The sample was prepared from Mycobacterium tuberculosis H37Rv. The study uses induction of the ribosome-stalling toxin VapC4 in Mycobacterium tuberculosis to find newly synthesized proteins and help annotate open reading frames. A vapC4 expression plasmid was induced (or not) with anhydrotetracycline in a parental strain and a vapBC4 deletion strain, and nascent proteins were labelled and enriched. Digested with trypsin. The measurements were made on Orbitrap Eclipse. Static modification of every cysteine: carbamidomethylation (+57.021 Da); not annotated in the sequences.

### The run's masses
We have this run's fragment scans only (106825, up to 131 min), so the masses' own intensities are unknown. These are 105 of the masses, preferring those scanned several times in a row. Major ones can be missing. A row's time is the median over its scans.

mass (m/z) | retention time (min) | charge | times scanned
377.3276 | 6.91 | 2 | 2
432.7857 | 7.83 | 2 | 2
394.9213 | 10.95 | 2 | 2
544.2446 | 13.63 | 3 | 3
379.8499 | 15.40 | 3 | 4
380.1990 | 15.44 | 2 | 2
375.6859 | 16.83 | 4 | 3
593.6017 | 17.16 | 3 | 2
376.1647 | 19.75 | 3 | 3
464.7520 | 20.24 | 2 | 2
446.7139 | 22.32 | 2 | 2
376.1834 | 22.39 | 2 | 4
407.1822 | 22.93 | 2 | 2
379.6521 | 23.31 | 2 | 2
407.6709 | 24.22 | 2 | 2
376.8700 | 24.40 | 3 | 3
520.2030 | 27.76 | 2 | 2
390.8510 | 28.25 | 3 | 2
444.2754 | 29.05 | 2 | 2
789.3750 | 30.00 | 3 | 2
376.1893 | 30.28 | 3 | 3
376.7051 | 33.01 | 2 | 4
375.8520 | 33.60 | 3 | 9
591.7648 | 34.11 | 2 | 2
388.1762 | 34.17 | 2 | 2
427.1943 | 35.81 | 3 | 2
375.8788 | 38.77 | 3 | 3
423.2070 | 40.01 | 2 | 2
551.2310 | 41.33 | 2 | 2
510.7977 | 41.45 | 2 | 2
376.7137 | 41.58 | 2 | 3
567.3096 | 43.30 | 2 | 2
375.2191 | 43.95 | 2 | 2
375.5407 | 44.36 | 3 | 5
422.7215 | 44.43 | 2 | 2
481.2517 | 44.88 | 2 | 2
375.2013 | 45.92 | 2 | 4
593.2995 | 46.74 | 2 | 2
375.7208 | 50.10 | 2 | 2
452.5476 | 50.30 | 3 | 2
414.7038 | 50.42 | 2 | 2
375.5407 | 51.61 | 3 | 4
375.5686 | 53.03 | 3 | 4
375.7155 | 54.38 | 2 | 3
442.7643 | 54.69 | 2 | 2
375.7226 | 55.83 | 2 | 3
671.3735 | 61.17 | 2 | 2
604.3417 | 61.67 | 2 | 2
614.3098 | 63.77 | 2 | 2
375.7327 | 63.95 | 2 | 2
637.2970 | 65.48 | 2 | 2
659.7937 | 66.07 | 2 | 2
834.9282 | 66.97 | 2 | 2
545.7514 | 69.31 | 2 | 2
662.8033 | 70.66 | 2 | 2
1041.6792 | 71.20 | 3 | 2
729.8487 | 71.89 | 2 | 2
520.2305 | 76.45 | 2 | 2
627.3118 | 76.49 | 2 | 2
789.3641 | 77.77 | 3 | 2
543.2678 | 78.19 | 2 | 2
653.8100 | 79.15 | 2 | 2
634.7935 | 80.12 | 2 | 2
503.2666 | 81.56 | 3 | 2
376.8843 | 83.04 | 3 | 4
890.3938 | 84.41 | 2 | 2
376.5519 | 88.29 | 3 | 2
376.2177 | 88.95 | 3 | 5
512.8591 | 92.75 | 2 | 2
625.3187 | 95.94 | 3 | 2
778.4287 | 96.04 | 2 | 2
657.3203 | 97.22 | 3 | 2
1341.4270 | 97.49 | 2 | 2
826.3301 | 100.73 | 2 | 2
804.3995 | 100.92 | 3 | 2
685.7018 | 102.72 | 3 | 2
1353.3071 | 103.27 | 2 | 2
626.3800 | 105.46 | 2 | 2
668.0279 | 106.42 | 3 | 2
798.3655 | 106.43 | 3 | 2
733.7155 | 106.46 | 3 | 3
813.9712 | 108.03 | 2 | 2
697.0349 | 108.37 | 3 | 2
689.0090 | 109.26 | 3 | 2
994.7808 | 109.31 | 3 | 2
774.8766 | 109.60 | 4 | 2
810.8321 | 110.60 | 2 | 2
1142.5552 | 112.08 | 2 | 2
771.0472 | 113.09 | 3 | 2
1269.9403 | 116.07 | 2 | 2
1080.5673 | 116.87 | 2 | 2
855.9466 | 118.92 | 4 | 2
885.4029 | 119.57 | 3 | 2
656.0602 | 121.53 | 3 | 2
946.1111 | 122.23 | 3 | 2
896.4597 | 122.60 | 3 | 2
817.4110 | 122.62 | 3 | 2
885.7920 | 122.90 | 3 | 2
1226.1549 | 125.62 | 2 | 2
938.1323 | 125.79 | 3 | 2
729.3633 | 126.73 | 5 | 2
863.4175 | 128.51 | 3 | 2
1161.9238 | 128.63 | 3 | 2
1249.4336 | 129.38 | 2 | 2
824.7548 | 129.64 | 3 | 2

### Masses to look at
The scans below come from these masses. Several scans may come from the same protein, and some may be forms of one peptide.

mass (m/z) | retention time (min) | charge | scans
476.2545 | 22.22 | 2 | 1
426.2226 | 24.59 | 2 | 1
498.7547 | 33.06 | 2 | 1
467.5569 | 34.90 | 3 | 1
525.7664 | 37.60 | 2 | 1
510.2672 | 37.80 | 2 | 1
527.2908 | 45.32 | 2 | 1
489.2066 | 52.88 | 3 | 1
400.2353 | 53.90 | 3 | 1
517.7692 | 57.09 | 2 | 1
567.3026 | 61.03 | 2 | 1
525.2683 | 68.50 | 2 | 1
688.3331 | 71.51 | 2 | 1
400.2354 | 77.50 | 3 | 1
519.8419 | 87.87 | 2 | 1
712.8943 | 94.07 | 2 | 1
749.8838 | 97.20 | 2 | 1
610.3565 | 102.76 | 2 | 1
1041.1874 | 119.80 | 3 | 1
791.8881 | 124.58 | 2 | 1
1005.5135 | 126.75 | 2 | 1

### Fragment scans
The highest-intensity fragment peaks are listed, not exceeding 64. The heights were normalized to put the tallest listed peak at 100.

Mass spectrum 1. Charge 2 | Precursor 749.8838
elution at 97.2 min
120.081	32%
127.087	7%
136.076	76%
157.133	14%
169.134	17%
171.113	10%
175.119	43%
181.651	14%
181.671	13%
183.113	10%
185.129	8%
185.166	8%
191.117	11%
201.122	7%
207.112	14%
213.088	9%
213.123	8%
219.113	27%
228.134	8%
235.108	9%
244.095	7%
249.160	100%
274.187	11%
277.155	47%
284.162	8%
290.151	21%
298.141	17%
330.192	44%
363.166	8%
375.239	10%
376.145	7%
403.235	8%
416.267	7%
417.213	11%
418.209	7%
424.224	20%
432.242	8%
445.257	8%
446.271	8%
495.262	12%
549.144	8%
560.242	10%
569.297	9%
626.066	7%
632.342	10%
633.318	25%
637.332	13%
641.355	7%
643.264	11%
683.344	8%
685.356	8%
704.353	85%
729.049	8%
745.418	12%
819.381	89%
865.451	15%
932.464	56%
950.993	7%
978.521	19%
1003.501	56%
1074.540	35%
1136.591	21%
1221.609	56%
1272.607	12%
Ranking: {"AYQSALDISFEVR": "90%"}
Matched peaks:
120.081	32% [immonium F]
127.087	7% [?]
136.076	76% [immonium Y]
157.133	14% [?]
169.134	17% [?]
171.113	10% [?]
175.119	43% [y1]
181.651	14% [?]
181.671	13% [?]
183.113	10% [?]
185.129	8% [?]
185.166	8% [?]
191.117	11% [?]
201.122	7% [?]
207.112	14% [a2]
213.088	9% [?]
213.123	8% [?]
219.113	27% [?]
228.134	8% [?]
235.108	9% [b2]
244.095	7% [?]
249.160	100% [?]
274.187	11% [y2]
277.155	47% [?]
284.162	8% [?]
290.151	21% [?]
298.141	17% [?]
330.192	44% [?]
363.166	8% [b3]
375.239	10% [?]
376.145	7% [?]
403.235	8% [y3]
416.267	7% [?]
417.213	11% [?]
418.209	7% [?]
424.224	20% [y7-H2O 2+]
432.242	8% [?]
445.257	8% [?]
446.271	8% [?]
495.262	12% [?]
549.144	8% [?]
560.242	10% [?]
569.297	9% [?]
626.066	7% [?]
632.342	10% [?]
633.318	25% [?]
637.332	13% [y5]
641.355	7% [?]
643.264	11% [?]
683.344	8% [?]
685.356	8% [?]
704.353	85% [?]
729.049	8% [?]
745.418	12% [?]
819.381	89% [?]
865.451	15% [y7]
932.464	56% [?]
950.993	7% [?]
978.521	19% [y8]
1003.501	56% [?]
1074.540	35% [?]
1136.591	21% [y10]
1221.609	56% [?]
1272.607	12% [?]
Probably mixed in: YIFAAIDAGCAAVR, charge 2, m/z 749.38; its peaks: b2 (277.155), b4 (495.262), y6 (633.318), y7 (704.353), y8 (819.381), y9 (932.464), y10 (1003.501), y11 (1074.540), y12 (1221.609)

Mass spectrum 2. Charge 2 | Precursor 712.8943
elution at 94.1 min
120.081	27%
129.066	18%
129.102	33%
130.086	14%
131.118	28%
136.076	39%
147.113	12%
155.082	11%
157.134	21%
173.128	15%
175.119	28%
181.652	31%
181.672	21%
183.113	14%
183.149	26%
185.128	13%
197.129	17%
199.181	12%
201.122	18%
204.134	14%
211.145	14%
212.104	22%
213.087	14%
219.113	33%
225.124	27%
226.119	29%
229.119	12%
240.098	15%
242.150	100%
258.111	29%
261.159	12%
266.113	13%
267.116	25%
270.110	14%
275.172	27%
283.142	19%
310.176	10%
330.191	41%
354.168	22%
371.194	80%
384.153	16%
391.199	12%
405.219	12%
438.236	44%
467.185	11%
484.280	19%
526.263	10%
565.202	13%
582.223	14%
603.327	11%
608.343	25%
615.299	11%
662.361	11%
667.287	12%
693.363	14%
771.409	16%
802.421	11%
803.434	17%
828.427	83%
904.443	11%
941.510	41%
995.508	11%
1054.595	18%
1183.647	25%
Ranking: {"LQELIGYGLYAGK": "99%"}
Matched peaks:
120.081	27% [?]
129.066	18% [internal-AG]
129.102	33% [y1-H2O]
130.086	14% [y1-NH3]
131.118	28% [?]
136.076	39% [immonium Y]
147.113	12% [y1]
155.082	11% [?]
157.134	21% [?]
173.128	15% [?]
175.119	28% [?]
181.652	31% [?]
181.672	21% [?]
183.113	14% [?]
183.149	26% [?]
185.128	13% [?]
197.129	17% [?]
199.181	12% [?]
201.122	18% [?]
204.134	14% [y2]
211.145	14% [?]
212.104	22% [?]
213.087	14% [?]
219.113	33% [?]
225.124	27% [b2-NH3]
226.119	29% [?]
229.119	12% [?]
240.098	15% [internal-QE-H2O]
242.150	100% [b2]
258.111	29% [internal-QE]
261.159	12% [?]
266.113	13% [?]
267.116	25% [?]
270.110	14% [?]
275.172	27% [y3]
283.142	19% [?]
310.176	10% [?]
330.191	41% [?]
354.168	22% [b3-NH3]
371.194	80% [b3]
384.153	16% [?]
391.199	12% [internal-IGYG]
405.219	12% [?]
438.236	44% [y4]
467.185	11% [?]
484.280	19% [b4]
526.263	10% [?]
565.202	13% [?]
582.223	14% [?]
603.327	11% [?]
608.343	25% [y6]
615.299	11% [?]
662.361	11% [?]
667.287	12% [?]
693.363	14% [?]
771.409	16% [y7]
802.421	11% [?]
803.434	17% [?]
828.427	83% [y8]
904.443	11% [?]
941.510	41% [y9]
995.508	11% [?]
1054.595	18% [y10]
1183.647	25% [y11]

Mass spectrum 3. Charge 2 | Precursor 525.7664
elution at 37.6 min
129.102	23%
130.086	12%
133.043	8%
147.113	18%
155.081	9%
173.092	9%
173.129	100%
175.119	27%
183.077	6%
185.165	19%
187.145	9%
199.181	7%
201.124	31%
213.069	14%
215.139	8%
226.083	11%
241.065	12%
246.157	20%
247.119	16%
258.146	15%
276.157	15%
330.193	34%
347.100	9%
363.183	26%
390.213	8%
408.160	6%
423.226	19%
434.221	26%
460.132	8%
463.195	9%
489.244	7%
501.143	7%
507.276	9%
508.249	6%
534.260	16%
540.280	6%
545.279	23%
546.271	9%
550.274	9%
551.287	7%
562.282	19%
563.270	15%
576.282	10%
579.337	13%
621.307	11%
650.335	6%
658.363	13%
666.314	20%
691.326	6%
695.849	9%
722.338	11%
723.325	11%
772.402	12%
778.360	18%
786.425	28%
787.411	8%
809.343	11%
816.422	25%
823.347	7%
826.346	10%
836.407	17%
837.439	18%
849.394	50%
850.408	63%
Ranking: {"TVAELM[Oxidation]ASGR": "90%"}
Matched peaks:
129.102	23% [?]
130.086	12% [?]
133.043	8% [?]
147.113	18% [?]
155.081	9% [?]
173.092	9% [?]
173.129	100% [a2]
175.119	27% [y1]
183.077	6% [?]
185.165	19% [?]
187.145	9% [?]
199.181	7% [?]
201.124	31% [b2]
213.069	14% [?]
215.139	8% [?]
226.083	11% [?]
241.065	12% [?]
246.157	20% [?]
247.119	16% [?]
258.146	15% [?]
276.157	15% [?]
330.193	34% [?]
347.100	9% [?]
363.183	26% [?]
390.213	8% [y4]
408.160	6% [?]
423.226	19% [?]
434.221	26% [?]
460.132	8% [?]
463.195	9% [?]
489.244	7% [?]
501.143	7% [?]
507.276	9% [?]
508.249	6% [?]
534.260	16% [?]
540.280	6% [?]
545.279	23% [?]
546.271	9% [?]
550.274	9% [?]
551.287	7% [?]
562.282	19% [?]
563.270	15% [?]
576.282	10% [?]
579.337	13% [?]
621.307	11% [?]
650.335	6% [y6]
658.363	13% [?]
666.314	20% [?]
691.326	6% [?]
695.849	9% [?]
722.338	11% [?]
723.325	11% [?]
772.402	12% [?]
778.360	18% [?]
786.425	28% [?]
787.411	8% [?]
809.343	11% [?]
816.422	25% [?]
823.347	7% [?]
826.346	10% [?]
836.407	17% [?]
837.439	18% [?]
849.394	50% [?]
850.408	63% [y8]

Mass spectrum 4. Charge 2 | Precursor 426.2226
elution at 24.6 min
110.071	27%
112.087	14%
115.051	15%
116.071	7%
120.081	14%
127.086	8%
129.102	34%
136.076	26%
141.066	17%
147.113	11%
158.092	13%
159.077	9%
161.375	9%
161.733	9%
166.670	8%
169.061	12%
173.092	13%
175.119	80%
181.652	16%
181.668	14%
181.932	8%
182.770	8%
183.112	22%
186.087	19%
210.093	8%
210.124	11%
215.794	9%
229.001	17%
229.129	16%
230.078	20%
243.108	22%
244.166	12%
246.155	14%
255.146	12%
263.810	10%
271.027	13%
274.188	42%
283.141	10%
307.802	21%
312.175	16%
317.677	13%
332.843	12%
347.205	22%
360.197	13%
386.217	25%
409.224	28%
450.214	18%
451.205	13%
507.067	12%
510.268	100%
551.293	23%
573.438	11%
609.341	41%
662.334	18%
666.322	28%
Ranking: {"GGQVYTAR": "99%"}
Matched peaks:
110.071	27% [?]
112.087	14% [immonium R-NH3]
115.051	15% [b2]
116.071	7% [?]
120.081	14% [?]
127.086	8% [?]
129.102	34% [?]
136.076	26% [immonium Y]
141.066	17% [?]
147.113	11% [?]
158.092	13% [y1-NH3]
159.077	9% [?]
161.375	9% [?]
161.733	9% [?]
166.670	8% [?]
169.061	12% [?]
173.092	13% [?]
175.119	80% [y1]
181.652	16% [?]
181.668	14% [?]
181.932	8% [?]
182.770	8% [?]
183.112	22% [?]
186.087	19% [?]
210.093	8% [?]
210.124	11% [?]
215.794	9% [?]
229.001	17% [?]
229.129	16% [y2-NH3]
230.078	20% [?]
243.108	22% [b3]
244.166	12% [?]
246.155	14% [y2]
255.146	12% [?]
263.810	10% [?]
271.027	13% [?]
274.188	42% [?]
283.141	10% [?]
307.802	21% [?]
312.175	16% [?]
317.677	13% [?]
332.843	12% [?]
347.205	22% [y3]
360.197	13% [y6-H2O 2+]
386.217	25% [?]
409.224	28% [?]
450.214	18% [?]
451.205	13% [?]
507.067	12% [?]
510.268	100% [y4]
551.293	23% [?]
573.438	11% [?]
609.341	41% [y5]
662.334	18% [?]
666.322	28% [?]

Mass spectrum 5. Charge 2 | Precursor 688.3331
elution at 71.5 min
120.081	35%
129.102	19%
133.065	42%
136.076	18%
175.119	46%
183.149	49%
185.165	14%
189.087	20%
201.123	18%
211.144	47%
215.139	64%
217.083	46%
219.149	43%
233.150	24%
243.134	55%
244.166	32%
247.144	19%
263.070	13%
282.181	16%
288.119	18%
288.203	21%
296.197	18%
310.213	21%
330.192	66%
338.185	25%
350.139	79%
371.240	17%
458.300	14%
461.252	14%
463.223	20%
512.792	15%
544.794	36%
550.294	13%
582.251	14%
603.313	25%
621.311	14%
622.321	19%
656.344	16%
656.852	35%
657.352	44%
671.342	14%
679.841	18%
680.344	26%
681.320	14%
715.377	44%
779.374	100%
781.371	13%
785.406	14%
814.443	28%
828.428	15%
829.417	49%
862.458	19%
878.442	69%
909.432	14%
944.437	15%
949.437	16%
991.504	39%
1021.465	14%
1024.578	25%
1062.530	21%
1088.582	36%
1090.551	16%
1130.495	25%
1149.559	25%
Ranking: {"ELLETAQNDELT": "90%"}
Matched peaks:
120.081	35% [?]
129.102	19% [?]
133.065	42% [?]
136.076	18% [?]
175.119	46% [?]
183.149	49% [?]
185.165	14% [?]
189.087	20% [?]
201.123	18% [?]
211.144	47% [?]
215.139	64% [a2]
217.083	46% [?]
219.149	43% [?]
233.150	24% [y2]
243.134	55% [b2]
244.166	32% [?]
247.144	19% [?]
263.070	13% [?]
282.181	16% [?]
288.119	18% [?]
288.203	21% [?]
296.197	18% [?]
310.213	21% [?]
330.192	66% [?]
338.185	25% [?]
350.139	79% [?]
371.240	17% [?]
458.300	14% [?]
461.252	14% [?]
463.223	20% [?]
512.792	15% [?]
544.794	36% [?]
550.294	13% [?]
582.251	14% [?]
603.313	25% [?]
621.311	14% [?]
622.321	19% [?]
656.344	16% [?]
656.852	35% [?]
657.352	44% [b6]
671.342	14% [?]
679.841	18% [?]
680.344	26% [?]
681.320	14% [?]
715.377	44% [?]
779.374	100% [?]
781.371	13% [?]
785.406	14% [b7]
814.443	28% [?]
828.428	15% [?]
829.417	49% [?]
862.458	19% [?]
878.442	69% [?]
909.432	14% [?]
944.437	15% [?]
949.437	16% [?]
991.504	39% [?]
1021.465	14% [?]
1024.578	25% [?]
1062.530	21% [?]
1088.582	36% [?]
1090.551	16% [?]
1130.495	25% [?]
1149.559	25% [?]

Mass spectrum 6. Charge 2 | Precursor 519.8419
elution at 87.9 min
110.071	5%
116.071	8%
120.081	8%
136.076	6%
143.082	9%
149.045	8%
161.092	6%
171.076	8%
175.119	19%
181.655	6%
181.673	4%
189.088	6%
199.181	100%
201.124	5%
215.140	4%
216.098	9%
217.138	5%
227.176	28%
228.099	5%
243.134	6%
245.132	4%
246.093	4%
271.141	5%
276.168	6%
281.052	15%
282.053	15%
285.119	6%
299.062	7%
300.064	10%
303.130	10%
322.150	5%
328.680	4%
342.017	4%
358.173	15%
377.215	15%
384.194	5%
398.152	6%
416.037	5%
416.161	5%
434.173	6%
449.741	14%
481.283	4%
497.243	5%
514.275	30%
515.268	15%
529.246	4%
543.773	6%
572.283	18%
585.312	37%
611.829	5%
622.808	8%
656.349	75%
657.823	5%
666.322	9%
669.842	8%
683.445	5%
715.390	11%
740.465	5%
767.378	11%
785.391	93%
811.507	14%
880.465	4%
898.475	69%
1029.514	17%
Ranking: no peptide assigned
Several fragments fit a peptide of similar m/z: ILSTGGMLEAAHTTR, charge 3, m/z 519.94; its peaks: y1 (175.119), b2 (227.176), y2 (276.168), y3 (377.215), y4 (514.275), y5 (585.312), y6 (656.349), y7 (785.391), y8 (898.475), y9 (1029.514)

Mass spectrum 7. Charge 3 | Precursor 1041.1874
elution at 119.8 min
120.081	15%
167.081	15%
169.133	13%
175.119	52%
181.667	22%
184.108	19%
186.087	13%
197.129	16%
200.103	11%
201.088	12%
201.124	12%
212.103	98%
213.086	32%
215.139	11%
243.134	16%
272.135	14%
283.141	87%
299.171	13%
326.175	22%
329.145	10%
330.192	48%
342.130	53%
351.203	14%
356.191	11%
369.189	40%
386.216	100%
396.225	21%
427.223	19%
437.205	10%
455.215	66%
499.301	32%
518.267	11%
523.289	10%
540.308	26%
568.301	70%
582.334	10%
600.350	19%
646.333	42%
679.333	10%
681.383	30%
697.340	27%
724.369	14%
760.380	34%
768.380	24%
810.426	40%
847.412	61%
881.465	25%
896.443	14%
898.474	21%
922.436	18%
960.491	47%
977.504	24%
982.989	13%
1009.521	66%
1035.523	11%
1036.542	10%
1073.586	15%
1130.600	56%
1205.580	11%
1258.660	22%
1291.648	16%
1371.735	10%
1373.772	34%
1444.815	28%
Ranking: {"RGPDAPGAAELVAELAAAGAQVQ[Deamidated]VVACDAADR isolated at M+1": "20%", "RGPDAPGAAELVAELAAAGAQ[Deamidated]VQVVACDAADR isolated at M+1": "15%", "RGPDAPGAAELVAELAAAGAQVQVVACDAADR isolated at M+2": "5%"}
Matched peaks for the first candidate:
120.081	15% [?]
167.081	15% [?]
169.133	13% [?]
175.119	52% [y1]
181.667	22% [?]
184.108	19% [?]
186.087	13% [?]
197.129	16% [?]
200.103	11% [?]
201.088	12% [?]
201.124	12% [?]
212.103	98% [?]
213.086	32% [?]
215.139	11% [?]
243.134	16% [?]
272.135	14% [y2-H2O]
283.141	87% [?]
299.171	13% [?]
326.175	22% [?]
329.145	10% [?]
330.192	48% [?]
342.130	53% [?]
351.203	14% [?]
356.191	11% [?]
369.189	40% [?]
386.216	100% [?]
396.225	21% [?]
427.223	19% [?]
437.205	10% [?]
455.215	66% [?]
499.301	32% [?]
518.267	11% [b11 2+]
523.289	10% [?]
540.308	26% [?]
568.301	70% [?]
582.334	10% [?]
600.350	19% [?]
646.333	42% [?]
679.333	10% [?]
681.383	30% [?]
697.340	27% [?]
724.369	14% [b15 2+]
760.380	34% [?]
768.380	24% [?]
810.426	40% [?]
847.412	61% [?]
881.465	25% [?]
896.443	14% [?]
898.474	21% [?]
922.436	18% [b10]
960.491	47% [?]
977.504	24% [?]
982.989	13% [?]
1009.521	66% [?]
1035.523	11% [b11]
1036.542	10% [?]
1073.586	15% [?]
1130.600	56% [?]
1205.580	11% [?]
1258.660	22% [?]
1291.648	16% [?]
1371.735	10% [?]
1373.772	34% [?]
1444.815	28% [?]

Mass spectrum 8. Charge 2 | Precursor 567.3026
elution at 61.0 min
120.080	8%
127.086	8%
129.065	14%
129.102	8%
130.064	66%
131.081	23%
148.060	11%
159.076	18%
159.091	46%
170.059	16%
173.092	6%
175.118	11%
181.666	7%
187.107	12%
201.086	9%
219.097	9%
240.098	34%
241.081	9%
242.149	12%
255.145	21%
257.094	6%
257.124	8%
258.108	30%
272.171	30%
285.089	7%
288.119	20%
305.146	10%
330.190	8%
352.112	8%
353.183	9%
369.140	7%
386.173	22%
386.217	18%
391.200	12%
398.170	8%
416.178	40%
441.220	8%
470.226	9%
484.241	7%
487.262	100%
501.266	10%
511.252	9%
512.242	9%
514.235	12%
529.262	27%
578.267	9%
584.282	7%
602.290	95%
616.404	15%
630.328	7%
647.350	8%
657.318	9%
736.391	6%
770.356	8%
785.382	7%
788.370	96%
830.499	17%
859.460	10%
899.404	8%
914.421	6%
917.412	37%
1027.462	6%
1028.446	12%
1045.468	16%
Ranking: no reliable match
Several fragments fit a peptide of similar m/z: SAEQIQQEWDTNPR, charge 3, m/z 567.93; its peaks: b2 (159.076), y1 (175.118), y2 (272.171), b3 (288.119), y3 (386.217), b4 (416.178), y4 (487.262), b5 (529.262), y5 (602.290), b6 (657.318), b7 (785.382), y6 (788.370), b8 (914.421), y7 (917.412), y8 (1045.468)

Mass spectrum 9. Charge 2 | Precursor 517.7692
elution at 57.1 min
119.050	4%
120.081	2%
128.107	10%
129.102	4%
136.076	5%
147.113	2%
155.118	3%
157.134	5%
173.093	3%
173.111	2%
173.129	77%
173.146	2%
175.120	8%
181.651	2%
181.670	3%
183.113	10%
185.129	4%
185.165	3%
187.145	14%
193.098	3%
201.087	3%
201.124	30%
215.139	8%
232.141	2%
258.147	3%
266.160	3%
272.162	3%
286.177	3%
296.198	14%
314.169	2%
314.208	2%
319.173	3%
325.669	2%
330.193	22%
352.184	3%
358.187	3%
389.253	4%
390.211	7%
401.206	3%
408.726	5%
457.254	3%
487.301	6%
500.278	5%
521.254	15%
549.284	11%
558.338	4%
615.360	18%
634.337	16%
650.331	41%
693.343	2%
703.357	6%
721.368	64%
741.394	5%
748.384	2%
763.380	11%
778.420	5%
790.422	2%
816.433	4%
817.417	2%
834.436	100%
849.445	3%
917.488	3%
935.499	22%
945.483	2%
Relative to scan 3, this peptide measures about 15.99 Da lighter. The peaks in common include that scan's b2, y1 and y4. Moved by the same mass: that scan's y6 to 634.337.
Ranking: {"TVAELMASGR": "99%"}
Matched peaks:
119.050	4% [?]
120.081	2% [?]
128.107	10% [?]
129.102	4% [?]
136.076	5% [?]
147.113	2% [?]
155.118	3% [?]
157.134	5% [?]
173.093	3% [?]
173.111	2% [?]
173.129	77% [a2]
173.146	2% [?]
175.120	8% [y1]
181.651	2% [?]
181.670	3% [?]
183.113	10% [b2-H2O]
185.129	4% [?]
185.165	3% [?]
187.145	14% [?]
193.098	3% [?]
201.087	3% [?]
201.124	30% [b2]
215.139	8% [?]
232.141	2% [y2]
258.147	3% [?]
266.160	3% [?]
272.162	3% [b3]
286.177	3% [?]
296.198	14% [?]
314.169	2% [?]
314.208	2% [?]
319.173	3% [y3]
325.669	2% [?]
330.193	22% [?]
352.184	3% [?]
358.187	3% [?]
389.253	4% [?]
390.211	7% [y4]
401.206	3% [b4]
408.726	5% [?]
457.254	3% [?]
487.301	6% [?]
500.278	5% [?]
521.254	15% [y5]
549.284	11% [?]
558.338	4% [?]
615.360	18% [?]
634.337	16% [y6]
650.331	41% [?]
693.343	2% [?]
703.357	6% [?]
721.368	64% [?]
741.394	5% [?]
748.384	2% [?]
763.380	11% [y7]
778.420	5% [?]
790.422	2% [?]
816.433	4% [?]
817.417	2% [?]
834.436	100% [?]
849.445	3% [?]
917.488	3% [?]
935.499	22% [?]
945.483	2% [?]
Probably mixed in: VTLATCTLR, charge 2, m/z 517.79; its peaks: b3 (314.208), y3 (389.253), y4 (549.284), y5 (650.331), y6 (721.368), y8 (935.499)

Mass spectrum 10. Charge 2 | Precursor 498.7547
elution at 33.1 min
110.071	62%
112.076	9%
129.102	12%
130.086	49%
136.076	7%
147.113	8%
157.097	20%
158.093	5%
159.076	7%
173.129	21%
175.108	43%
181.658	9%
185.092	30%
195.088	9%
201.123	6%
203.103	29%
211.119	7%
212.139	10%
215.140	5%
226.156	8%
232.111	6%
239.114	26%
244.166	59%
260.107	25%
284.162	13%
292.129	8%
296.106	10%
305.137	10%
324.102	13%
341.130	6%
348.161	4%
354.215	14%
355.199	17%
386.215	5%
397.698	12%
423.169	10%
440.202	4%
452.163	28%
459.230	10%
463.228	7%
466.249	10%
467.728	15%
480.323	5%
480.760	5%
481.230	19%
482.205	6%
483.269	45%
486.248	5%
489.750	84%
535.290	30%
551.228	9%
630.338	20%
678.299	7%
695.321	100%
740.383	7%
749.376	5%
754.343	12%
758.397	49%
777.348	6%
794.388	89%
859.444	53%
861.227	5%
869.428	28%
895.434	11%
Ranking: {"HTQFPGPGR": "99%"}
Matched peaks:
110.071	62% [immonium H]
112.076	9% [?]
129.102	12% [?]
130.086	49% [?]
136.076	7% [?]
147.113	8% [?]
157.097	20% [?]
158.093	5% [y1-NH3]
159.076	7% [?]
173.129	21% [?]
175.108	43% [?]
181.658	9% [?]
185.092	30% [?]
195.088	9% [?]
201.123	6% [?]
203.103	29% [?]
211.119	7% [a2]
212.139	10% [?]
215.140	5% [?]
226.156	8% [?]
232.111	6% [?]
239.114	26% [b2]
244.166	59% [?]
260.107	25% [?]
284.162	13% [?]
292.129	8% [?]
296.106	10% [?]
305.137	10% [?]
324.102	13% [?]
341.130	6% [?]
348.161	4% [?]
354.215	14% [?]
355.199	17% [?]
386.215	5% [y4]
397.698	12% [?]
423.169	10% [?]
440.202	4% [?]
452.163	28% [?]
459.230	10% [?]
463.228	7% [?]
466.249	10% [?]
467.728	15% [?]
480.323	5% [?]
480.760	5% [?]
481.230	19% [?]
482.205	6% [?]
483.269	45% [y5]
486.248	5% [?]
489.750	84% [prec-H2O 2+]
535.290	30% [?]
551.228	9% [?]
630.338	20% [y6]
678.299	7% [?]
695.321	100% [?]
740.383	7% [?]
749.376	5% [?]
754.343	12% [?]
758.397	49% [y7]
777.348	6% [?]
794.388	89% [?]
859.444	53% [y8]
861.227	5% [?]
869.428	28% [?]
895.434	11% [?]
Probably mixed in: TTVCYQPK, charge 2, m/z 498.75; its peaks: y1 (147.113), b2 (203.103), y2 (244.166), y4 (535.290), y5 (695.321), y6 (794.388), y7 (895.434)

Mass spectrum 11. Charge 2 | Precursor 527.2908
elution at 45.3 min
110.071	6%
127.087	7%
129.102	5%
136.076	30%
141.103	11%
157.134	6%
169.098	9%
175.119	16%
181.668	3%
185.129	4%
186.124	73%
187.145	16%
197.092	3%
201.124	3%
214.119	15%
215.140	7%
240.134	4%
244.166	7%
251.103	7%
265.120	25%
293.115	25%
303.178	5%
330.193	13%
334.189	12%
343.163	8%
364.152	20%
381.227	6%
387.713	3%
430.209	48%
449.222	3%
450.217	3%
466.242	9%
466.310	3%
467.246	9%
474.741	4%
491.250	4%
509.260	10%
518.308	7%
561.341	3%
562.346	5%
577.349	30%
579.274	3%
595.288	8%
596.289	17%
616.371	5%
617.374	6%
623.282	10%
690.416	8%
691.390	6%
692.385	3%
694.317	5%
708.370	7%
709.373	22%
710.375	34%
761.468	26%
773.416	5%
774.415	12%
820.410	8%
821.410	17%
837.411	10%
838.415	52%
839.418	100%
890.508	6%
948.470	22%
Ranking: {"YEALPVHPK": "99%"}
Matched peaks:
110.071	6% [immonium H]
127.087	7% [?]
129.102	5% [y1-H2O]
136.076	30% [immonium Y]
141.103	11% [?]
157.134	6% [?]
169.098	9% [?]
175.119	16% [?]
181.668	3% [?]
185.129	4% [?]
186.124	73% [?]
187.145	16% [?]
197.092	3% [?]
201.124	3% [?]
214.119	15% [?]
215.140	7% [?]
240.134	4% [?]
244.166	7% [y2]
251.103	7% [?]
265.120	25% [a2]
293.115	25% [b2]
303.178	5% [?]
330.193	13% [?]
334.189	12% [internal-PVH]
343.163	8% [?]
364.152	20% [b3]
381.227	6% [y3]
387.713	3% [?]
430.209	48% [?]
449.222	3% [?]
450.217	3% [?]
466.242	9% [?]
466.310	3% [?]
467.246	9% [?]
474.741	4% [?]
491.250	4% [?]
509.260	10% [?]
518.308	7% [?]
561.341	3% [?]
562.346	5% [?]
577.349	30% [y5]
579.274	3% [?]
595.288	8% [?]
596.289	17% [?]
616.371	5% [?]
617.374	6% [?]
623.282	10% [?]
690.416	8% [?]
691.390	6% [?]
692.385	3% [?]
694.317	5% [?]
708.370	7% [?]
709.373	22% [?]
710.375	34% [?]
761.468	26% [y7]
773.416	5% [?]
774.415	12% [?]
820.410	8% [?]
821.410	17% [?]
837.411	10% [?]
838.415	52% [?]
839.418	100% [?]
890.508	6% [y8]
948.470	22% [?]

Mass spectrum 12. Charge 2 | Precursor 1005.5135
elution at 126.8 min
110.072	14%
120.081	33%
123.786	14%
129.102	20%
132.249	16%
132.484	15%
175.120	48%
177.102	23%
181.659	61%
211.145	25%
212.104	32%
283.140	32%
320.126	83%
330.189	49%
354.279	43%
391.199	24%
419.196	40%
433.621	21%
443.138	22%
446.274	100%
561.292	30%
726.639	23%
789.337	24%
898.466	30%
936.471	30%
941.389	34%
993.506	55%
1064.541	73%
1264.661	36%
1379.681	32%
Ranking: {"GFDVVLDSLAGEFVDASLR": "99%"}
Matched peaks:
110.072	14% [?]
120.081	33% [immonium F]
123.786	14% [?]
129.102	20% [?]
132.249	16% [?]
132.484	15% [?]
175.120	48% [y1]
177.102	23% [a2]
181.659	61% [?]
211.145	25% [?]
212.104	32% [?]
283.140	32% [?]
320.126	83% [b3]
330.189	49% [?]
354.279	43% [?]
391.199	24% [a4]
419.196	40% [b4]
433.621	21% [?]
443.138	22% [?]
446.274	100% [y4]
561.292	30% [?]
726.639	23% [?]
789.337	24% [?]
898.466	30% [?]
936.471	30% [?]
941.389	34% [?]
993.506	55% [y9]
1064.541	73% [y10]
1264.661	36% [y12]
1379.681	32% [y13]

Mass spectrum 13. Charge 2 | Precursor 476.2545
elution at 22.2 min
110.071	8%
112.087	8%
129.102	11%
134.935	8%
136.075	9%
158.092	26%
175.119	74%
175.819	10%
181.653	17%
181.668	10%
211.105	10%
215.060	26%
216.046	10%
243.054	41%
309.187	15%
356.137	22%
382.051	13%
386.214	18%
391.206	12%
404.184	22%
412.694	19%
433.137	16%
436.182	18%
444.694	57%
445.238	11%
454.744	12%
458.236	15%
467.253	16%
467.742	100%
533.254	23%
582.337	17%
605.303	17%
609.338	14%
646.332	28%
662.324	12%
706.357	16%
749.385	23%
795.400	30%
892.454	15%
Ranking: {"RGEVYTAR": "98%"}
Matched peaks:
110.071	8% [?]
112.087	8% [immonium R-NH3]
129.102	11% [?]
134.935	8% [?]
136.075	9% [immonium Y]
158.092	26% [y1-NH3]
175.119	74% [y1]
175.819	10% [?]
181.653	17% [?]
181.668	10% [?]
211.105	10% [?]
215.060	26% [?]
216.046	10% [?]
243.054	41% [?]
309.187	15% [?]
356.137	22% [?]
382.051	13% [?]
386.214	18% [?]
391.206	12% [?]
404.184	22% [?]
412.694	19% [?]
433.137	16% [?]
436.182	18% [?]
444.694	57% [?]
445.238	11% [?]
454.744	12% [?]
458.236	15% [?]
467.253	16% [prec-H2O 2+]
467.742	100% [prec-NH3 2+]
533.254	23% [?]
582.337	17% [?]
605.303	17% [b5]
609.338	14% [y5]
646.332	28% [?]
662.324	12% [?]
706.357	16% [b6]
749.385	23% [?]
795.400	30% [y7]
892.454	15% [?]

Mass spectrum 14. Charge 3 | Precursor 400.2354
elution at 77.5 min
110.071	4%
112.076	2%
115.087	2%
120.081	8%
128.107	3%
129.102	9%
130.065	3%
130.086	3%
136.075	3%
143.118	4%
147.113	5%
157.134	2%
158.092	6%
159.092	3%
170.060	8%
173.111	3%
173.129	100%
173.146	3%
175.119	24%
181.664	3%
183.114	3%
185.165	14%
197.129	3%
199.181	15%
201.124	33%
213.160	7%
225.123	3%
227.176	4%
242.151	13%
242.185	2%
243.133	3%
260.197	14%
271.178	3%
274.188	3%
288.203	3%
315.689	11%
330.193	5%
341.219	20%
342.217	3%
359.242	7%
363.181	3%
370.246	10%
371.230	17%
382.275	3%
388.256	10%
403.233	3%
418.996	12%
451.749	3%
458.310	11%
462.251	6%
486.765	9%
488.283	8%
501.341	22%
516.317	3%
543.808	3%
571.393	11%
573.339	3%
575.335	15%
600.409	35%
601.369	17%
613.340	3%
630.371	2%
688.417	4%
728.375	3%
Ranking: {"ILAGVDGEIRR": "90%"}
Matched peaks:
110.071	4% [?]
112.076	2% [?]
115.087	2% [?]
120.081	8% [?]
128.107	3% [?]
129.102	9% [?]
130.065	3% [?]
130.086	3% [?]
136.075	3% [?]
143.118	4% [?]
147.113	5% [?]
157.134	2% [?]
158.092	6% [y1-NH3]
159.092	3% [?]
170.060	8% [?]
173.111	3% [?]
173.129	100% [?]
173.146	3% [?]
175.119	24% [y1]
181.664	3% [?]
183.114	3% [?]
185.165	14% [?]
197.129	3% [?]
199.181	15% [a2]
201.124	33% [?]
213.160	7% [?]
225.123	3% [?]
227.176	4% [b2]
242.151	13% [?]
242.185	2% [?]
243.133	3% [?]
260.197	14% [?]
271.178	3% [?]
274.188	3% [?]
288.203	3% [?]
315.689	11% [y5 2+]
330.193	5% [?]
341.219	20% [?]
342.217	3% [?]
359.242	7% [?]
363.181	3% [?]
370.246	10% [?]
371.230	17% [?]
382.275	3% [?]
388.256	10% [?]
403.233	3% [?]
418.996	12% [?]
451.749	3% [?]
458.310	11% [?]
462.251	6% [?]
486.765	9% [y9 2+]
488.283	8% [?]
501.341	22% [?]
516.317	3% [?]
543.808	3% [?]
571.393	11% [?]
573.339	3% [?]
575.335	15% [?]
600.409	35% [?]
601.369	17% [?]
613.340	3% [y5-NH3]
630.371	2% [y5]
688.417	4% [?]
728.375	3% [y6-NH3]

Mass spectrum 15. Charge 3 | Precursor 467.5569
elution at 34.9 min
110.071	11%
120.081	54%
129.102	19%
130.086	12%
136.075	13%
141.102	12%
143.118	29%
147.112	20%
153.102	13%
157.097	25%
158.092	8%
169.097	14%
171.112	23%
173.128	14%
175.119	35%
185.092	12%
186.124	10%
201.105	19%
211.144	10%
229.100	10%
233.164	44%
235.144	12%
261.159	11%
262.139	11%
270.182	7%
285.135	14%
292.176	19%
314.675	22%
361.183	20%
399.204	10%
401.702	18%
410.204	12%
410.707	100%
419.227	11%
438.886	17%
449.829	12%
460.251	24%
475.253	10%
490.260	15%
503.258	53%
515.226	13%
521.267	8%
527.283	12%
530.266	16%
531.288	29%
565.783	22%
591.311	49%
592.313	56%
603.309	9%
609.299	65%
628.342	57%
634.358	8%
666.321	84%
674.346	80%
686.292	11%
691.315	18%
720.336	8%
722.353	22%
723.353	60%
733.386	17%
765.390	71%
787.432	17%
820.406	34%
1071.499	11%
Ranking: {"HFTENGSPAVADR": "99%"}
Matched peaks:
110.071	11% [immonium H]
120.081	54% [immonium F]
129.102	19% [?]
130.086	12% [?]
136.075	13% [?]
141.102	12% [?]
143.118	29% [?]
147.112	20% [?]
153.102	13% [?]
157.097	25% [?]
158.092	8% [y1-NH3]
169.097	14% [?]
171.112	23% [?]
173.128	14% [?]
175.119	35% [y1]
185.092	12% [?]
186.124	10% [?]
201.105	19% [?]
211.144	10% [?]
229.100	10% [?]
233.164	44% [?]
235.144	12% [?]
261.159	11% [?]
262.139	11% [?]
270.182	7% [?]
285.135	14% [b2]
292.176	19% [?]
314.675	22% [y6 2+]
361.183	20% [y3]
399.204	10% [?]
401.702	18% [?]
410.204	12% [?]
410.707	100% [?]
419.227	11% [?]
438.886	17% [?]
449.829	12% [?]
460.251	24% [y4]
475.253	10% [?]
490.260	15% [?]
503.258	53% [?]
515.226	13% [b4]
521.267	8% [?]
527.283	12% [?]
530.266	16% [?]
531.288	29% [y5]
565.783	22% [?]
591.311	49% [?]
592.313	56% [?]
603.309	9% [?]
609.299	65% [?]
628.342	57% [y6]
634.358	8% [?]
666.321	84% [?]
674.346	80% [?]
686.292	11% [b6]
691.315	18% [?]
720.336	8% [?]
722.353	22% [?]
723.353	60% [?]
733.386	17% [?]
765.390	71% [?]
787.432	17% [?]
820.406	34% [?]
1071.499	11% [?]
Probably mixed in: LPMTAGSGAK, charge 2, m/z 466.75; its peaks: y1 (147.112), b2 (211.144), y5 (419.227), y6 (490.260), y7 (591.311), y8 (722.353)

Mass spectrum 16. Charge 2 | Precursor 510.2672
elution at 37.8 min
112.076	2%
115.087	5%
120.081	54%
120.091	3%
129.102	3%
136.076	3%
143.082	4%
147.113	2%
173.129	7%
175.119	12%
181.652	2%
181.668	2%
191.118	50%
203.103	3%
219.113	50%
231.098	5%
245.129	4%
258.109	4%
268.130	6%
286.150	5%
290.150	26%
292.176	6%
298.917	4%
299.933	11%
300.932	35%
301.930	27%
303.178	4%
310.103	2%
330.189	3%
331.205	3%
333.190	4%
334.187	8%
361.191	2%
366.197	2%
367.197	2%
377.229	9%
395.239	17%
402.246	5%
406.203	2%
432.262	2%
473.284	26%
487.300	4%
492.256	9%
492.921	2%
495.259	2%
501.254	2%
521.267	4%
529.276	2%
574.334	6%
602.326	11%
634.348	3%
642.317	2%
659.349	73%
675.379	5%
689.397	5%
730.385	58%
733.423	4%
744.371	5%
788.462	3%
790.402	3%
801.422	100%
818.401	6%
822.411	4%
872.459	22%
Ranking: {"FAAAGEAVQR": "99%"}
Matched peaks:
112.076	2% [?]
115.087	5% [internal-AA-CO]
120.081	54% [immonium F]
120.091	3% [?]
129.102	3% [?]
136.076	3% [?]
143.082	4% [internal-AA]
147.113	2% [?]
173.129	7% [?]
175.119	12% [y1]
181.652	2% [?]
181.668	2% [?]
191.118	50% [a2]
203.103	3% [?]
219.113	50% [b2]
231.098	5% [?]
245.129	4% [?]
258.109	4% [internal-AGE]
268.130	6% [?]
286.150	5% [y2-NH3]
290.150	26% [b3]
292.176	6% [?]
298.917	4% [?]
299.933	11% [?]
300.932	35% [?]
301.930	27% [?]
303.178	4% [y2]
310.103	2% [?]
330.189	3% [?]
331.205	3% [?]
333.190	4% [a4]
334.187	8% [?]
361.191	2% [b4]
366.197	2% [?]
367.197	2% [?]
377.229	9% [?]
395.239	17% [?]
402.246	5% [y3]
406.203	2% [?]
432.262	2% [?]
473.284	26% [y4]
487.300	4% [?]
492.256	9% [?]
492.921	2% [?]
495.259	2% [?]
501.254	2% [?]
521.267	4% [?]
529.276	2% [?]
574.334	6% [?]
602.326	11% [y5]
634.348	3% [?]
642.317	2% [y6-NH3]
659.349	73% [y6]
675.379	5% [?]
689.397	5% [?]
730.385	58% [y7]
733.423	4% [?]
744.371	5% [?]
788.462	3% [?]
790.402	3% [?]
801.422	100% [y8]
818.401	6% [?]
822.411	4% [?]
872.459	22% [y9]

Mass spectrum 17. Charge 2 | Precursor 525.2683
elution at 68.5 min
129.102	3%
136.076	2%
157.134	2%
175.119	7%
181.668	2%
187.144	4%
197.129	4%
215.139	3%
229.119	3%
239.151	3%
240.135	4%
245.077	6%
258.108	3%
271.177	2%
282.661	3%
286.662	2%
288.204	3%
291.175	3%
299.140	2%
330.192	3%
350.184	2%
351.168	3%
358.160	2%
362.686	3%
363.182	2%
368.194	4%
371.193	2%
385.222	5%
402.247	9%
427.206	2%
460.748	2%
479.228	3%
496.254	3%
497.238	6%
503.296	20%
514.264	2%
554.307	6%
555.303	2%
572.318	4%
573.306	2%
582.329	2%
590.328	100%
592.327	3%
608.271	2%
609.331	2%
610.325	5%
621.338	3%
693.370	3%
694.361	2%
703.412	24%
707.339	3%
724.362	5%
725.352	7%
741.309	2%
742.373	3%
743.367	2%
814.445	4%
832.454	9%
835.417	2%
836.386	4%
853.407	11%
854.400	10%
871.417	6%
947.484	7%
Ranking: {"GEEIFAEVR": "90%"}
Matched peaks:
129.102	3% [?]
136.076	2% [?]
157.134	2% [?]
175.119	7% [y1]
181.668	2% [?]
187.144	4% [?]
197.129	4% [?]
215.139	3% [?]
229.119	3% [?]
239.151	3% [?]
240.135	4% [?]
245.077	6% [?]
258.108	3% [?]
271.177	2% [?]
282.661	3% [?]
286.662	2% [?]
288.204	3% [?]
291.175	3% [?]
299.140	2% [?]
330.192	3% [?]
350.184	2% [?]
351.168	3% [?]
358.160	2% [?]
362.686	3% [?]
363.182	2% [?]
368.194	4% [?]
371.193	2% [?]
385.222	5% [y3-H2O]
402.247	9% [?]
427.206	2% [?]
460.748	2% [?]
479.228	3% [?]
496.254	3% [?]
497.238	6% [?]
503.296	20% [?]
514.264	2% [?]
554.307	6% [?]
555.303	2% [?]
572.318	4% [?]
573.306	2% [?]
582.329	2% [?]
590.328	100% [?]
592.327	3% [?]
608.271	2% [?]
609.331	2% [?]
610.325	5% [?]
621.338	3% [y5]
693.370	3% [?]
694.361	2% [?]
703.412	24% [?]
707.339	3% [?]
724.362	5% [?]
725.352	7% [?]
741.309	2% [?]
742.373	3% [?]
743.367	2% [?]
814.445	4% [?]
832.454	9% [?]
835.417	2% [?]
836.386	4% [?]
853.407	11% [?]
854.400	10% [?]
871.417	6% [?]
947.484	7% [?]
Probably mixed in: QKQELDEISTNIR, charge 3, m/z 525.28; its peaks: y2 (288.204), y3 (402.247), y4 (503.296), b4 (514.264), y5 (590.328), y6 (703.412), b6 (742.373), y7 (832.454), b7 (871.417), y8 (947.484)

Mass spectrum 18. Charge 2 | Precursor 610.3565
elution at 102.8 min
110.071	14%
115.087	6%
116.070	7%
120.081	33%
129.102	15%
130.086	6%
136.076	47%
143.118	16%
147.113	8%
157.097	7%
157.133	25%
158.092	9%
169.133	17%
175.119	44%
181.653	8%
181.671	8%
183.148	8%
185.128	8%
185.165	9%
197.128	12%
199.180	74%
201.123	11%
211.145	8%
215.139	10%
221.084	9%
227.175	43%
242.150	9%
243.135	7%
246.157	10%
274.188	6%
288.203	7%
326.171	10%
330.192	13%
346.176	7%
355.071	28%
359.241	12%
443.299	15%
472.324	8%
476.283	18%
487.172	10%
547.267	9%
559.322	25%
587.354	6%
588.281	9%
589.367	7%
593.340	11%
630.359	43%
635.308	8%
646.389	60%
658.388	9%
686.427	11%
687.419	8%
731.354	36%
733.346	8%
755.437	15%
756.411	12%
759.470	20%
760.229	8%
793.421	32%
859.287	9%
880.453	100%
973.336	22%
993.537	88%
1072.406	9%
Ranking: {"LLLSYAAELAR": "99%"}
Matched peaks:
110.071	14% [?]
115.087	6% [?]
116.070	7% [?]
120.081	33% [?]
129.102	15% [?]
130.086	6% [?]
136.076	47% [immonium Y]
143.118	16% [?]
147.113	8% [?]
157.097	7% [?]
157.133	25% [internal-LA-CO]
158.092	9% [y1-NH3]
169.133	17% [?]
175.119	44% [y1]
181.653	8% [?]
181.671	8% [?]
183.148	8% [?]
185.128	8% [internal-LA]
185.165	9% [?]
197.128	12% [?]
199.180	74% [a2]
201.123	11% [internal-LS]
211.145	8% [?]
215.139	10% [internal-EL-CO]
221.084	9% [?]
227.175	43% [b2]
242.150	9% [?]
243.135	7% [internal-EL]
246.157	10% [y2]
274.188	6% [?]
288.203	7% [?]
326.171	10% [?]
330.192	13% [?]
346.176	7% [?]
355.071	28% [?]
359.241	12% [y3]
443.299	15% [?]
472.324	8% [?]
476.283	18% [?]
487.172	10% [?]
547.267	9% [?]
559.322	25% [y5]
587.354	6% [?]
588.281	9% [?]
589.367	7% [?]
593.340	11% [?]
630.359	43% [y6]
635.308	8% [?]
646.389	60% [?]
658.388	9% [?]
686.427	11% [?]
687.419	8% [?]
731.354	36% [?]
733.346	8% [?]
755.437	15% [?]
756.411	12% [?]
759.470	20% [?]
760.229	8% [?]
793.421	32% [y7]
859.287	9% [?]
880.453	100% [y8]
973.336	22% [?]
993.537	88% [y9]
1072.406	9% [?]

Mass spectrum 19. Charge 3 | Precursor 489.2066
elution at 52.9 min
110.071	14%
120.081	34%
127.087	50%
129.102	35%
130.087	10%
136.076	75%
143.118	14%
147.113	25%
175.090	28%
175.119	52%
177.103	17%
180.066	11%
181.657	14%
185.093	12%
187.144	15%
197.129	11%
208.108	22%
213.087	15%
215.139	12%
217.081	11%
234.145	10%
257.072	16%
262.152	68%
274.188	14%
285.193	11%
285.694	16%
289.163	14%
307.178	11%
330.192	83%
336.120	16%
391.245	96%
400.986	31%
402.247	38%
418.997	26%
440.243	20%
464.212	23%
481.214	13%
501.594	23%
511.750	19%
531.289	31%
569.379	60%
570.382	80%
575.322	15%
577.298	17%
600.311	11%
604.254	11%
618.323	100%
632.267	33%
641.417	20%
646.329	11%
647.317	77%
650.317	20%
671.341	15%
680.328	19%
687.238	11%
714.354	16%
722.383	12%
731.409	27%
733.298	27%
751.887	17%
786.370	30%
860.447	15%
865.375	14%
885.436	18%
Ranking: {"AMGFDDDHISDSR": "99%"}
Matched peaks:
110.071	14% [immonium H]
120.081	34% [immonium F]
127.087	50% [?]
129.102	35% [?]
130.087	10% [?]
136.076	75% [?]
143.118	14% [?]
147.113	25% [?]
175.090	28% [a2]
175.119	52% [y1]
177.103	17% [?]
180.066	11% [?]
181.657	14% [?]
185.093	12% [?]
187.144	15% [?]
197.129	11% [?]
208.108	22% [?]
213.087	15% [?]
215.139	12% [?]
217.081	11% [?]
234.145	10% [?]
257.072	16% [?]
262.152	68% [y2]
274.188	14% [?]
285.193	11% [?]
285.694	16% [?]
289.163	14% [?]
307.178	11% [?]
330.192	83% [?]
336.120	16% [?]
391.245	96% [?]
400.986	31% [?]
402.247	38% [?]
418.997	26% [?]
440.243	20% [?]
464.212	23% [y4]
481.214	13% [?]
501.594	23% [?]
511.750	19% [?]
531.289	31% [?]
569.379	60% [?]
570.382	80% [?]
575.322	15% [?]
577.298	17% [y5]
600.311	11% [?]
604.254	11% [?]
618.323	100% [?]
632.267	33% [y11 2+]
641.417	20% [?]
646.329	11% [?]
647.317	77% [?]
650.317	20% [?]
671.341	15% [?]
680.328	19% [?]
687.238	11% [?]
714.354	16% [y6]
722.383	12% [?]
731.409	27% [?]
733.298	27% [?]
751.887	17% [?]
786.370	30% [?]
860.447	15% [?]
865.375	14% [?]
885.436	18% [?]

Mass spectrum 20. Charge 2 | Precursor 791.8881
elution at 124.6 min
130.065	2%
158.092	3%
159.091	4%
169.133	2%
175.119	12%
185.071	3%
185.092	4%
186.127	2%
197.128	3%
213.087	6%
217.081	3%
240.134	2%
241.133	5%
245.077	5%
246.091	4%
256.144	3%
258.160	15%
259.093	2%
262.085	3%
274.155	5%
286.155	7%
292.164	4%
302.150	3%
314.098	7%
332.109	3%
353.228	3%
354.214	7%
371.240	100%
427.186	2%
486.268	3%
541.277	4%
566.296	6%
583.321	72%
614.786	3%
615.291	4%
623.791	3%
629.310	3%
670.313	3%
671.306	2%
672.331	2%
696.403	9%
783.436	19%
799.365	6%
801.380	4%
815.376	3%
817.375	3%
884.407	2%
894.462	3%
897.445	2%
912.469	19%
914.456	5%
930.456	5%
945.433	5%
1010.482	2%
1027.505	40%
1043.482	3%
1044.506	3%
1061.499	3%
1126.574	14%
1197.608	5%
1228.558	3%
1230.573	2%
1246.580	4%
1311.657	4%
Ranking: {"YRAFDLFEPGPDR": "60%"}
Matched peaks:
130.065	2% [?]
158.092	3% [y1-NH3]
159.091	4% [?]
169.133	2% [?]
175.119	12% [y1]
185.071	3% [?]
185.092	4% [?]
186.127	2% [?]
197.128	3% [?]
213.087	6% [?]
217.081	3% [?]
240.134	2% [?]
241.133	5% [?]
245.077	5% [?]
246.091	4% [?]
256.144	3% [?]
258.160	15% [?]
259.093	2% [?]
262.085	3% [?]
274.155	5% [?]
286.155	7% [?]
292.164	4% [?]
302.150	3% [?]
314.098	7% [?]
332.109	3% [?]
353.228	3% [?]
354.214	7% [?]
371.240	100% [?]
427.186	2% [y4-NH3]
486.268	3% [?]
541.277	4% [y5]
566.296	6% [?]
583.321	72% [?]
614.786	3% [?]
615.291	4% [?]
623.791	3% [y11-NH3 2+]
629.310	3% [?]
670.313	3% [y6]
671.306	2% [?]
672.331	2% [?]
696.403	9% [?]
783.436	19% [?]
799.365	6% [y7-H2O]
801.380	4% [?]
815.376	3% [?]
817.375	3% [y7]
884.407	2% [?]
894.462	3% [?]
897.445	2% [?]
912.469	19% [y8-H2O]
914.456	5% [?]
930.456	5% [y8]
945.433	5% [?]
1010.482	2% [?]
1027.505	40% [?]
1043.482	3% [?]
1044.506	3% [?]
1061.499	3% [?]
1126.574	14% [?]
1197.608	5% [?]
1228.558	3% [?]
1230.573	2% [?]
1246.580	4% [y11-NH3]
1311.657	4% [?]
Probably mixed in: WVASVEELM[Oxidation]NAVDESIPDPVR, charge 3, m/z 791.39; its peaks: b2 (286.155), y3 (371.240), y4 (486.268), y5 (583.321), b6 (672.331), y6 (696.403), y7 (783.436), b7 (801.380), b8 (914.456), y9 (1027.505), b9 (1061.499), y10 (1126.574), y11 (1197.608), y12 (1311.657)

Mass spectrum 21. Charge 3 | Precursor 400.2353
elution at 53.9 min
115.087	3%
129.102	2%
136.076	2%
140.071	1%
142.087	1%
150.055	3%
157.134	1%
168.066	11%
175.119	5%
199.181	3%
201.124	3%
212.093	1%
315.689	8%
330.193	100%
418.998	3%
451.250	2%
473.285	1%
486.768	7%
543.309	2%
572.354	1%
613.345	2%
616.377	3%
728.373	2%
Same precursor as scan 14, but 24 min earlier. Shared peaks include that scan's y1, y5 2+ and y9 2+.
Ranking: {"ILAGVDGEIRR": "99%"}
Matched peaks:
115.087	3% [?]
129.102	2% [?]
136.076	2% [?]
140.071	1% [?]
142.087	1% [?]
150.055	3% [?]
157.134	1% [?]
168.066	11% [?]
175.119	5% [y1]
199.181	3% [a2]
201.124	3% [?]
212.093	1% [?]
315.689	8% [y5 2+]
330.193	100% [?]
418.998	3% [?]
451.250	2% [y8 2+]
473.285	1% [?]
486.768	7% [y9 2+]
543.309	2% [y10 2+]
572.354	1% [?]
613.345	2% [y5-NH3]
616.377	3% [?]
728.373	2% [y6-NH3]

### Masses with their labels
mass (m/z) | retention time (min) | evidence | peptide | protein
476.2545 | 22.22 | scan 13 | RGEVYTAR | pks12
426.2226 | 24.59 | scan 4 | GGQVYTAR | pks12
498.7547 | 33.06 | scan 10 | HTQFPGPGR | qcrB
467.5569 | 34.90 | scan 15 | HFTENGSPAVADR | Conserved protein (I6YF16)
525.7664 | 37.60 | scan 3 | TVAELM[Oxidation]ASGR | ureA
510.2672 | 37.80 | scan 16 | FAAAGEAVQR | recN
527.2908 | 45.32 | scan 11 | YEALPVHPK | Rv3633
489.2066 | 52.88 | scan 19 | AMGFDDDHISDSR | pks12
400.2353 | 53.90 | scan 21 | ILAGVDGEIRR | Conserved protein (O53931)
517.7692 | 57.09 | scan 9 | TVAELMASGR | ureA
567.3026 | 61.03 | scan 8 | unknown | -
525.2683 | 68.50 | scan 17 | GEEIFAEVR | pks12
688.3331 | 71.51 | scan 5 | ELLETAQNDELT | recN
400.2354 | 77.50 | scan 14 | ILAGVDGEIRR | Conserved protein (O53931)
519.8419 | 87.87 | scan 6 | unknown | -
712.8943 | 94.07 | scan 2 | LQELIGYGLYAGK | Rv3633
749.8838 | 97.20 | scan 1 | AYQSALDISFEVR | qcrB
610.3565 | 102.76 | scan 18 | LLLSYAAELAR | ureA
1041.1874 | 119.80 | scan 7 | RGPDAPGAAELVAELAAAGAQVQ[Deamidated]VVACDAADR isolated at M+1 (only a guess) | pks12, if the peptide is right
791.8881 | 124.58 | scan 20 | YRAFDLFEPGPDR (uncertain) | pks12, if the peptide is right
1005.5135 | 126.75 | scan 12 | GFDVVLDSLAGEFVDASLR | pks12

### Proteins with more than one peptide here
- Scans 1 and 10: 2 peptides of Cytochrome bc1 complex cytochrome b subunit (qcrB, P9WP37). These scans cover residues 93-105 and 240-248 of its 549 residues.
- Scans 2 and 11: 2 peptides of Uncharacterized protein Rv3633 (Rv3633, P9WI89). These scans cover residues 87-95 and 245-257 of its 291 residues.
- Scans 3, 9 and 18: 2 peptides of Urease subunit gamma (ureA, P9WFE7). These scans cover residues 11-21 and 52-61 of its 100 residues.
- Scans 4, 12, 13, 17 and 19: 5 peptides of Mycoketide-CoA synthase (pks12, I6XD69). These scans cover residues 1093-1101, 1332-1339, 1534-1546, 1562-1580 and 3361-3368 of its 4151 residues. Scans 7 and 20 may belong here too.
- Scans 5 and 16: 2 peptides of DNA repair protein RecN (recN, P9WHI7). These scans cover residues 156-165 and 576-587 of its 587 residues.